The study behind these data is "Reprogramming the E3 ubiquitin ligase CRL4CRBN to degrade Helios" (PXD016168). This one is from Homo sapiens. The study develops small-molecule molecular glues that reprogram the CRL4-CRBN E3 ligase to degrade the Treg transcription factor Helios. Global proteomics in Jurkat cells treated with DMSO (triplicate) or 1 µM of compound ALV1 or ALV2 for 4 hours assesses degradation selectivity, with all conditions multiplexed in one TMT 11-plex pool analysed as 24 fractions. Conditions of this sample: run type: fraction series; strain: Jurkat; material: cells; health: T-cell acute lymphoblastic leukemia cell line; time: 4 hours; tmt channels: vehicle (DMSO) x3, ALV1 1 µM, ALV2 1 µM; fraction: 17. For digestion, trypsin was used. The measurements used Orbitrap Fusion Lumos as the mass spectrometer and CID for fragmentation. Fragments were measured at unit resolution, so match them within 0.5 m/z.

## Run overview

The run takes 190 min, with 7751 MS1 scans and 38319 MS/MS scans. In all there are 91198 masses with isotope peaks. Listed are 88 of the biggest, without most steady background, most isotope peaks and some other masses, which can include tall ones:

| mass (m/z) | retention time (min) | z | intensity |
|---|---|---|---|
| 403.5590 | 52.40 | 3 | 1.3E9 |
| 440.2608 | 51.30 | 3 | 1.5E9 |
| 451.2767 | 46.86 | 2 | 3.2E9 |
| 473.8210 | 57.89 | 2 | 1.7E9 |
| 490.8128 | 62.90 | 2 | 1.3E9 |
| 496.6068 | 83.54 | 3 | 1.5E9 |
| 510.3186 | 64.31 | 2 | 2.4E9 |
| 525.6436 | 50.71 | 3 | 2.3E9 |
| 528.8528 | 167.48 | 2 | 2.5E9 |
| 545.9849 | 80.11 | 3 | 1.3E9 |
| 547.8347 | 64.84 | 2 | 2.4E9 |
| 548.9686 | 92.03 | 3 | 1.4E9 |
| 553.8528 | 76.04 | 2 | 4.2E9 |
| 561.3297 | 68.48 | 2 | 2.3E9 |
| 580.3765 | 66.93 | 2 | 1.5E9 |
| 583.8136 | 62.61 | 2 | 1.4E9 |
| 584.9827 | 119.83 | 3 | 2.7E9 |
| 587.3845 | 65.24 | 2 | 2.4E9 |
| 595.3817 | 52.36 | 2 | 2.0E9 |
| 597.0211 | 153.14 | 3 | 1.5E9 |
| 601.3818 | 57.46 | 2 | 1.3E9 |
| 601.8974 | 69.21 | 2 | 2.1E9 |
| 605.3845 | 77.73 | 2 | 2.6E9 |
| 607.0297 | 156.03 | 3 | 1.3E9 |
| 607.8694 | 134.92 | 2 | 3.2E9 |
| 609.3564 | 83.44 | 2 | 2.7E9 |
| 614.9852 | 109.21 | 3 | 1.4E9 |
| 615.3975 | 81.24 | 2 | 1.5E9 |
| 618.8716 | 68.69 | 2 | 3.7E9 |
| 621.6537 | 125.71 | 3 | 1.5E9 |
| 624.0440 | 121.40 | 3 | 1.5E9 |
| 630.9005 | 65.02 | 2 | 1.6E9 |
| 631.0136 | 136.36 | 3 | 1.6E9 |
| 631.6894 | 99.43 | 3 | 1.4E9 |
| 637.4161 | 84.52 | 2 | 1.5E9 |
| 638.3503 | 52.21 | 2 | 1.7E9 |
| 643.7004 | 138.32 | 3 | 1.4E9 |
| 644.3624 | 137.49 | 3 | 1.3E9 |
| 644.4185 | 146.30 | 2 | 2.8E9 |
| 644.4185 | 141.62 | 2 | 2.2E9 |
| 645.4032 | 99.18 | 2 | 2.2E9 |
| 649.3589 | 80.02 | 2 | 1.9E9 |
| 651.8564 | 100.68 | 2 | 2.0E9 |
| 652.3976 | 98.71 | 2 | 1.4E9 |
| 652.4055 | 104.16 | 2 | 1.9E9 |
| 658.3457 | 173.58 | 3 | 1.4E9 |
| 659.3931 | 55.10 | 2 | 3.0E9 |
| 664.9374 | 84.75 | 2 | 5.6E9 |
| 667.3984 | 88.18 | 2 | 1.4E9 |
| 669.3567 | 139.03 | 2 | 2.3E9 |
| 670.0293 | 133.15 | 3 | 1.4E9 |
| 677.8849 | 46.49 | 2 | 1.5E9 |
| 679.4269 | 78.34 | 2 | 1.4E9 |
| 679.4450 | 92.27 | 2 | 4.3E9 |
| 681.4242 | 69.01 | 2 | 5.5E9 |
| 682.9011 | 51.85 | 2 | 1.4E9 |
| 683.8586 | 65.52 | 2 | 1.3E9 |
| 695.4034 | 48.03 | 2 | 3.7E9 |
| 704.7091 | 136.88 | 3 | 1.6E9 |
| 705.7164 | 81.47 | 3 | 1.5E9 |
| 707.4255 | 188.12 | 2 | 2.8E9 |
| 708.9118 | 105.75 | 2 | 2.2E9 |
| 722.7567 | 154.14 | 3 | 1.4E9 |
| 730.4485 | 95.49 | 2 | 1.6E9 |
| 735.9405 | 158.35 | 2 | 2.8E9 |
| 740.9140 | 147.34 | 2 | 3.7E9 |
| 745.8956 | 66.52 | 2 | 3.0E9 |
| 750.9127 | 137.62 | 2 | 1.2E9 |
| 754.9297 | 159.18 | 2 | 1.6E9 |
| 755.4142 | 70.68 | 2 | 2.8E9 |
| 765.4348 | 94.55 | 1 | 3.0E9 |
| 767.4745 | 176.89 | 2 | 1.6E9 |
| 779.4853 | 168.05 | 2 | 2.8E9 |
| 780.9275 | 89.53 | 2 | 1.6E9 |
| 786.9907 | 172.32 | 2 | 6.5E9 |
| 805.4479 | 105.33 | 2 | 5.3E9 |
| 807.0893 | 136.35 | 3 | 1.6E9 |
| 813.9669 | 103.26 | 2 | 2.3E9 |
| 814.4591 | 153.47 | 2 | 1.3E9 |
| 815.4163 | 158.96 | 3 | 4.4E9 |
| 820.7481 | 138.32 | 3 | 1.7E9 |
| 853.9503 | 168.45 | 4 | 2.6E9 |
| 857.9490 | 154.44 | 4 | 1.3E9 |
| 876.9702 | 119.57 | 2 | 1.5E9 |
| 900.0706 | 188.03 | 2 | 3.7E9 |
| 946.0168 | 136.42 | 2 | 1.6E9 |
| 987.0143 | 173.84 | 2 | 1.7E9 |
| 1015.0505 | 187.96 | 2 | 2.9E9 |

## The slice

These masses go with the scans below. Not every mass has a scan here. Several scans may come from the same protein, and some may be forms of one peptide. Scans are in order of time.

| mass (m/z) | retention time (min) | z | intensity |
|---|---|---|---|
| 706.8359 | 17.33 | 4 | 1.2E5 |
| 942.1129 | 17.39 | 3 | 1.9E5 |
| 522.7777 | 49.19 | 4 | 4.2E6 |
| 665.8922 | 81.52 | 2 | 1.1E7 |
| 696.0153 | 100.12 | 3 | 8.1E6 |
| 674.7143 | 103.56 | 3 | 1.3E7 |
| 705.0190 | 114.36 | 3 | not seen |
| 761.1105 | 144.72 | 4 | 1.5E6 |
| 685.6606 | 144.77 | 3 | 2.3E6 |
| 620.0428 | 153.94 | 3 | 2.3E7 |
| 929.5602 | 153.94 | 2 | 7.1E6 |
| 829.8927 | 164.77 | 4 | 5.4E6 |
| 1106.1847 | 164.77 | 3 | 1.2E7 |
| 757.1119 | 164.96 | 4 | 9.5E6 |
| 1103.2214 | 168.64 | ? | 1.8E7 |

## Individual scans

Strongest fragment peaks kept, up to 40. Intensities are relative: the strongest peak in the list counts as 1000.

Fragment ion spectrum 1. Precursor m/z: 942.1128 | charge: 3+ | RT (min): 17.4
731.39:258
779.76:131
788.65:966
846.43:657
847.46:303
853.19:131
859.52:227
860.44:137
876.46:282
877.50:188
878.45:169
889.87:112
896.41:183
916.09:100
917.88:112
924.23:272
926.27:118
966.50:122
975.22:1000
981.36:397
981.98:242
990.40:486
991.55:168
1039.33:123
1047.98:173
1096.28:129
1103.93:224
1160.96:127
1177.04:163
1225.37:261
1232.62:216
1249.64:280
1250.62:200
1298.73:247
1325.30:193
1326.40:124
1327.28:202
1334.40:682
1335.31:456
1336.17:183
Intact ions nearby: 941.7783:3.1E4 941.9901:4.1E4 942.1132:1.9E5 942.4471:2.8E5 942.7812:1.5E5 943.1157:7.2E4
Possible identities:
1. (+229.16)-NEEEDQK(+229.16)EDEEDQNEEK(+229.16) (99%)
From: High mobility group nucleosome-binding domain-containing protein 5 (HMGN5, P82970)
Annotated peaks: 876.46 (y5+) | 1249.64 (y8+) | 926.27 (y11++) | 990.40 (y12++) | 1047.98 (y13++) | 1177.04 (y15++) | 846.43 (b5+) | 788.65 (b9++) | 853.19 (b10++) | 975.22 (b12++) | 1096.28 (b14++) | 1160.96 (b15++) | 1225.37 (b16++) | 859.52 (y5-NH3+) | 847.46 (b5+ 13C) | 860.44 (y5-NH3+ 13C) | 877.50 (y5+ 13C) | 1250.62 (y8+ 13C)

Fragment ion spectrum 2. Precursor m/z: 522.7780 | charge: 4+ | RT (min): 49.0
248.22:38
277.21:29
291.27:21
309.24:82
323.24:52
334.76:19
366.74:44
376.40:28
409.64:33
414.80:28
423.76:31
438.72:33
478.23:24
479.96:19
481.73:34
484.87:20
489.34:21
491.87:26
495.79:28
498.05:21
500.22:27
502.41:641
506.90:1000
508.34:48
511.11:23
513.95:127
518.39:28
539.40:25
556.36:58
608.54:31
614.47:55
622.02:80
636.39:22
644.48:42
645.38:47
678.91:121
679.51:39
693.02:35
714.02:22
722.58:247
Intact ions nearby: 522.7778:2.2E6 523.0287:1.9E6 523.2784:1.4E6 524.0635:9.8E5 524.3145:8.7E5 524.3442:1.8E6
Possible identities: unidentified

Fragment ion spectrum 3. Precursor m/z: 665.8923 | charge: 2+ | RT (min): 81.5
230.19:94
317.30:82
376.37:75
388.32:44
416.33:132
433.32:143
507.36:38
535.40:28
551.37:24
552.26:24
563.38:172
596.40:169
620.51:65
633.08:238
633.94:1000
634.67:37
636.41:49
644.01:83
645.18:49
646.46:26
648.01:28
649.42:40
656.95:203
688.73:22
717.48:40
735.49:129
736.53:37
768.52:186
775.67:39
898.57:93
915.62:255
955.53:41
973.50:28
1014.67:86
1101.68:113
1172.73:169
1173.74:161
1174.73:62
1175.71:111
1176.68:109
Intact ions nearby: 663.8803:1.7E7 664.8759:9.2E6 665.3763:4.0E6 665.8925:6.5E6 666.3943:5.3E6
Possible identities:
1. (+229.16)-SVFTAYGK(+229.16) (99%)
From: Serine protease FAM111B (FAM111B, Q6SJ93)
Annotated peaks: 376.37 (y1+) | 433.32 (y2+) | 596.40 (y3+) | 768.52 (y5+) | 915.62 (y6+) | 1014.67 (y7+) | 317.30 (b1+) | 416.33 (b2+) | 563.38 (b3+) | 735.49 (b5+) | 898.57 (b6+) | 955.53 (b7+) | 649.42 (y4-H2O+) | 646.46 (b4-H2O+) | 717.48 (b5-H2O+) | 388.32 (a2+) | 535.40 (a3+) | 636.41 (a4+) | 656.95 (precursor-H2O++) | 736.53 (b5+ 13C)

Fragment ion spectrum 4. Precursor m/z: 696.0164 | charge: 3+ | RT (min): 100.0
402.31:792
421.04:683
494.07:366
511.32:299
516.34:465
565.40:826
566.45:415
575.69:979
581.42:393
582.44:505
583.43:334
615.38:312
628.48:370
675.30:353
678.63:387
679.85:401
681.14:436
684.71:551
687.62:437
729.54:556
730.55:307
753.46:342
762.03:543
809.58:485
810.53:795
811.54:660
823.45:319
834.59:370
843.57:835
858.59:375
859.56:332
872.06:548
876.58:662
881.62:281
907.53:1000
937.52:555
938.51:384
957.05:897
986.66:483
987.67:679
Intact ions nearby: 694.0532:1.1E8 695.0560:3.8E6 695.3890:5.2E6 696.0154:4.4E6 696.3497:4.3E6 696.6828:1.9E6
Possible identities:
1. (+229.16)-VADLTEQYNEQ(+0.98)YGAVR (70%)
2. (+229.16)-VADLTEQYN(+0.98)EQYGAVR (15%)
3. anything else (15%)
Positional isomers that this scan does not fully resolve.
From: RNA-binding protein 4 (RBM4, Q9BWF3)
Annotated peaks (first sequence): 402.31 (y4+) | 565.40 (y5+) | 823.45 (y7+) | 937.52 (y8+) | 628.48 (b4+) | 729.54 (b5+) | 858.59 (b6+) | 986.66 (b7+) | 575.69 (b8++) | 566.45 (y5+ 13C) | 730.55 (b5+ 13C) | 938.51 (y8+ 13C)

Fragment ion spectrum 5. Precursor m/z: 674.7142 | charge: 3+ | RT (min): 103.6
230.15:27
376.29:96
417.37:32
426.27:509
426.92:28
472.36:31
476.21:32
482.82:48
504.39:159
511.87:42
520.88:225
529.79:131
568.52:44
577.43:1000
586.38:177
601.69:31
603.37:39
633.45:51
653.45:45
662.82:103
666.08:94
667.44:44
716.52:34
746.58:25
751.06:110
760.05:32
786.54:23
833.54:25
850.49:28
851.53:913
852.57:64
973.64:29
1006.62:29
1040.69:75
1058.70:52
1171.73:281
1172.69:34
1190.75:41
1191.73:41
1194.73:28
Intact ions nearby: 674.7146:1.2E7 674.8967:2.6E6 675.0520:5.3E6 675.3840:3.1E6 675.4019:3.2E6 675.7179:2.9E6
Possible identities:
1. (+229.16)-QIDSINGTLPSYQK(+229.16) (99%)
From: Intersectin-2 (ITSN2, Q9NZM3)
Annotated peaks: 376.29 (y1+) | 504.39 (y2+) | 667.44 (y3+) | 851.53 (y5+) | 426.27 (y5++) | 482.82 (y6++) | 786.54 (b5+) | 1058.70 (b8+) | 529.79 (b8++) | 1171.73 (b9+) | 760.05 (b12++) | 1040.69 (b8-H2O+) | 520.88 (b8-H2O++) | 577.43 (b9-H2O++) | 751.06 (b12-H2O++) | 586.38 (b3+ or b9++) | 852.57 (y5+ 13C) | 1172.69 (b9+ 13C)

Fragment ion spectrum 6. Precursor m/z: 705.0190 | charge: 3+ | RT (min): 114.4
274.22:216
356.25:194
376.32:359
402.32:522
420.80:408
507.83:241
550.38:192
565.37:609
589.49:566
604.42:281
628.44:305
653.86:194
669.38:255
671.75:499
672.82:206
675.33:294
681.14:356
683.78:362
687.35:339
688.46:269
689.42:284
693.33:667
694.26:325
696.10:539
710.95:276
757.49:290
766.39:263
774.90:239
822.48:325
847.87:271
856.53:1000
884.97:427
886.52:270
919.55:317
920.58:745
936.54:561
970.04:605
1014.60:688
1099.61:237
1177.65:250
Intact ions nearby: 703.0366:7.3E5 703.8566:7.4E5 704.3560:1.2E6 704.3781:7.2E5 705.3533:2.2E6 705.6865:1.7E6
Possible identities:
1. (+229.16)-VADLT(+27.99)EQYNEQYGAVR (90%)
From: RNA-binding protein 4 (RBM4, Q9BWF3)
Annotated peaks: 274.22 (y2+) | 402.32 (y4+) | 565.37 (y5+) | 693.33 (y6+) | 822.48 (y7+) | 936.54 (y8+) | 1099.61 (y9+) | 550.38 (y9++) | 628.44 (b4+) | 757.49 (b5+) | 886.52 (b6+) | 1014.60 (b7+) | 507.83 (b7++) | 1177.65 (b8+) | 589.49 (b8++) | 710.95 (b10++) | 774.90 (b11++) | 856.53 (b12++) | 884.97 (b13++) | 920.58 (b14++) | 970.04 (b15++) | 675.33 (y6-H2O+) | 694.26 (y6+ 13C)

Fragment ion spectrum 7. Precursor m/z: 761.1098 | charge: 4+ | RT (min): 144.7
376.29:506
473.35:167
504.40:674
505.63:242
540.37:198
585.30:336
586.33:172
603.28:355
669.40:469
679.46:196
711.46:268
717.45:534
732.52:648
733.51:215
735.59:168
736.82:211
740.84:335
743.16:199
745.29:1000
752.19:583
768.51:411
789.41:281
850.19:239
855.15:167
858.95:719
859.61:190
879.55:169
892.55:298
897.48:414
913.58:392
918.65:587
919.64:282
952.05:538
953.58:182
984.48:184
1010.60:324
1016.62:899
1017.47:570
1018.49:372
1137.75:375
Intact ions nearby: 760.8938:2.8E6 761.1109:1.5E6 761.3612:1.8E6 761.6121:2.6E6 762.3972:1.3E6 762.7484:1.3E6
Possible identities:
1. (+229.16)-MTDLSDNPIHESM(+15.99)WELEVEDLHR (98%)
From: RecQ-mediated genome instability protein 2 (RMI2, Q96E14)
Annotated peaks: 540.37 (y4+) | 669.40 (y5+) | 768.51 (y6+) | 897.48 (y7+) | 1010.60 (y8+) | 736.82 (y11++) | 913.58 (y14++) | 679.46 (y16+++) | 717.45 (y17+++) | 892.55 (b6+) | 858.95 (b13++) | 952.05 (b14++) | 1016.62 (b15++) | 1137.75 (b17++) | 879.55 (y7-H2O+) | 850.19 (b13-H2O++)

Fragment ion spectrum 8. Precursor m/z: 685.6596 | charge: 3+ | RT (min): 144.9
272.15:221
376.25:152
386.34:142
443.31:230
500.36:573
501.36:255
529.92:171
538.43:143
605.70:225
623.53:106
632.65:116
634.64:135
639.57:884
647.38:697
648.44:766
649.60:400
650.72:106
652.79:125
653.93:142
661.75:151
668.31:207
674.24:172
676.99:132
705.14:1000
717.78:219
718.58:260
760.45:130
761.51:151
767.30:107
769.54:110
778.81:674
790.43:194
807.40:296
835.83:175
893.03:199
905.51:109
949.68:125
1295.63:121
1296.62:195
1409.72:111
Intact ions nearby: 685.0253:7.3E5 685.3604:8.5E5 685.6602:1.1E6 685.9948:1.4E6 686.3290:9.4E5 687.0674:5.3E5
Possible identities:
1. (+229.16)-LC(+57.02)MGVDC(+57.02)TEIFGGNPR (99%)
From: Zinc finger protein 263 (ZNF263, O14978)
Annotated peaks: 272.15 (y2+) | 386.34 (y3+) | 443.31 (y4+) | 500.36 (y5+) | 647.38 (y6+) | 760.45 (y7+) | 790.43 (b5+) | 905.51 (b6+) | 1295.63 (b9+) | 648.44 (b9++) | 705.14 (b10++) | 778.81 (b11++) | 835.83 (b13++) | 639.57 (b9-H2O++) | 769.54 (b11-H2O++) | 501.36 (y5+ 13C)

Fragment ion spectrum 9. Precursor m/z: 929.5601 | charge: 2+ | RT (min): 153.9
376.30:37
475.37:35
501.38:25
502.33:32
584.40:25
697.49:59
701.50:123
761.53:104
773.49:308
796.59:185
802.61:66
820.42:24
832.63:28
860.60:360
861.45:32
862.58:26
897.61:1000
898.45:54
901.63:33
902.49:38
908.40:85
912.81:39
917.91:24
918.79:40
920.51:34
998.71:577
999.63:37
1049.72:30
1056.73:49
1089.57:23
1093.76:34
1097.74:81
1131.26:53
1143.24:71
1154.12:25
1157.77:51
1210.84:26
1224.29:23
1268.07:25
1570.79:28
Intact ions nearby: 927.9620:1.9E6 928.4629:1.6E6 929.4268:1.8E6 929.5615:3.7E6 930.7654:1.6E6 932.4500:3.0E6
Possible identities:
1. (+229.16)-LSAM(+15.99)LVPVTPEVK(+229.16) (99%)
From: High mobility group nucleosome-binding domain-containing protein 5 (HMGN5, P82970)
Annotated peaks: 376.30 (y1+) | 475.37 (y2+) | 701.50 (y4+) | 802.61 (y5+) | 901.63 (y6+) | 998.71 (y7+) | 1097.74 (y8+) | 1210.84 (y9+) | 501.38 (b3+) | 761.53 (b5+) | 860.60 (b6+) | 1056.73 (b8+) | 1157.77 (b9+) | 832.63 (a6+) | 861.45 (b6+ 13C) | 999.63 (y7+ 13C)

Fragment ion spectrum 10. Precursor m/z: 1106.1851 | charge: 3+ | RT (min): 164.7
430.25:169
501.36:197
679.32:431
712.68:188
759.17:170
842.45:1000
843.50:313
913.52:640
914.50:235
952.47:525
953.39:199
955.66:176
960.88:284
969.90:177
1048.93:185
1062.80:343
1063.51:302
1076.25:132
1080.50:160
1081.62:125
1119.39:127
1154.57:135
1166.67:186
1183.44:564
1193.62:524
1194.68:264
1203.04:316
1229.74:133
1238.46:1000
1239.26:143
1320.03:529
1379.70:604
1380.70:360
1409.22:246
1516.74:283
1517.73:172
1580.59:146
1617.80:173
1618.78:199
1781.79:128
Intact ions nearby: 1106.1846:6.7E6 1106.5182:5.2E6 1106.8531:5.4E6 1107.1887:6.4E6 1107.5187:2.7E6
Possible identities:
1. (+229.16)-AEAPEDAPGVQELYTHWLQGTDSEC(+57.02)AGR (90%)
From: Cytosolic iron-sulfur assembly component 3 (CIAO3, Q9H6Q4)
Annotated peaks: 679.32 (y6+) | 952.47 (y9+) | 1080.50 (y10+) | 1193.62 (y11+) | 1379.70 (y12+) | 1516.74 (y13+) | 759.17 (y13++) | 1617.80 (y14+) | 1076.25 (y18++) | 1203.04 (y21++) | 1238.46 (y22++) | 430.25 (b2+) | 501.36 (b3+) | 842.45 (b6+) | 913.52 (b7+) | 1166.67 (b10+) | 969.90 (b16++) | 1062.80 (b17++) | 1119.39 (b18++) | 1183.44 (b19++) | 1320.03 (b22++) | 1063.51 (y10-NH3+) | 960.88 (b16-H2O++ or b16-NH3++) | 843.50 (b6+ 13C) | 914.50 (b7+ 13C) | 953.39 (y9+ 13C) | 1081.62 (y10+ 13C) | 1194.68 (y11+ 13C) | 1380.70 (y12+ 13C) | 1517.73 (y13+ 13C) | 1618.78 (y14+ 13C)

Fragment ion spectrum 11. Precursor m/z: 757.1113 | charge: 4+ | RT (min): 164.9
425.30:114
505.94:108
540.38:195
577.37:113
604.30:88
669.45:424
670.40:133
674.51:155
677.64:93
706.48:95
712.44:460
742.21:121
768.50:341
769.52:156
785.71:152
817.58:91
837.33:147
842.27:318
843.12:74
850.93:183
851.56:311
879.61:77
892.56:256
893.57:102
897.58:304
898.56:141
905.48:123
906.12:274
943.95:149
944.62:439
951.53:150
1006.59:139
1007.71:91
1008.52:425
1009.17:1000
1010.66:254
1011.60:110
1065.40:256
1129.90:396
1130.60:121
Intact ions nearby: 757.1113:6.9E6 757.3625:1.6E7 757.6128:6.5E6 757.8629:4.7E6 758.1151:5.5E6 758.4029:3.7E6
Against scan 7, the neutral mass is about 15.99 Da lighter. Recurring here: scan 7's b6+, y4+, y5+, y6+, y7+ and y8+. Shifted by that mass, divided by the ion's charge: scan 7's b13++ to 850.93, b14++ to 943.95, b15++ to 1008.52, b17++ to 1129.90, y14++ to 905.48.
Possible identities:
1. (+229.16)-MTDLSDNPIHESMWELEVEDLHR (99%)
From: RecQ-mediated genome instability protein 2 (RMI2, Q96E14)
Annotated peaks: 425.30 (y3+) | 540.38 (y4+) | 669.45 (y5+) | 768.50 (y6+) | 897.58 (y7+) | 1010.66 (y8+) | 505.94 (y8++) | 837.33 (y13++) | 905.48 (y14++) | 604.30 (y14+++) | 712.44 (y17+++) | 577.37 (b3+) | 892.56 (b6+) | 1006.59 (b7+) | 677.64 (b10++) | 742.21 (b11++) | 785.71 (b12++) | 850.93 (b13++) | 943.95 (b14++) | 1008.52 (b15++) | 1065.40 (b16++) | 1129.90 (b17++) | 951.53 (b22+++) | 879.61 (y7-H2O+) | 670.40 (y5+ 13C) | 769.52 (y6+ 13C) | 893.57 (b6+ 13C) | 898.56 (y7+ 13C) | 1007.71 (b7+ 13C) | 1011.60 (y8+ 13C)

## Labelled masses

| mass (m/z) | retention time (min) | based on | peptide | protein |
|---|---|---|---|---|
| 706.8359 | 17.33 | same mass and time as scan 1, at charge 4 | (+229.16)-NEEEDQK(+229.16)EDEEDQNEEK(+229.16) | HMGN5 |
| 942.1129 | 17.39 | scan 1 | (+229.16)-NEEEDQK(+229.16)EDEEDQNEEK(+229.16) | HMGN5 |
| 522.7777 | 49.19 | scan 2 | unlabelled | - |
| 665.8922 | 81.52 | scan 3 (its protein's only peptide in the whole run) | (+229.16)-SVFTAYGK(+229.16) | FAM111B (rests on one peptide) |
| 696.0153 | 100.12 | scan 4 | (+229.16)-VADLTEQYNEQ(+0.98)YGAVR (site uncertain) | RBM4 |
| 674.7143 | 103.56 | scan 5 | (+229.16)-QIDSINGTLPSYQK(+229.16) | ITSN2 |
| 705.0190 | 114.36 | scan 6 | (+229.16)-VADLT(+27.99)EQYNEQYGAVR | RBM4 |
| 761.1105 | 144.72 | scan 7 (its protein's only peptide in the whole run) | (+229.16)-MTDLSDNPIHESM(+15.99)WELEVEDLHR | RMI2 (rests on one peptide) |
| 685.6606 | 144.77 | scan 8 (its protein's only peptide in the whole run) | (+229.16)-LC(+57.02)MGVDC(+57.02)TEIFGGNPR | ZNF263 (rests on one peptide) |
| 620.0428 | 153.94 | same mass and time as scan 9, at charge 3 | (+229.16)-LSAM(+15.99)LVPVTPEVK(+229.16) | HMGN5 |
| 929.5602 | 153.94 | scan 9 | (+229.16)-LSAM(+15.99)LVPVTPEVK(+229.16) | HMGN5 |
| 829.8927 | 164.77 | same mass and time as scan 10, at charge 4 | (+229.16)-AEAPEDAPGVQELYTHWLQGTDSEC(+57.02)AGR | CIAO3 |
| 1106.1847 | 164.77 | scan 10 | (+229.16)-AEAPEDAPGVQELYTHWLQGTDSEC(+57.02)AGR | CIAO3 |
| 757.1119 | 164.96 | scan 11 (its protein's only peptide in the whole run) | (+229.16)-MTDLSDNPIHESMWELEVEDLHR | RMI2 (rests on one peptide) |
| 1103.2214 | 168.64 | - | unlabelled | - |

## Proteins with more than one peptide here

- Scans 1 and 9: 2 peptides of High mobility group nucleosome-binding domain-containing protein 5 (HMGN5, P82970). These scans cover residues 23-35 and 125-141 of its 282 residues.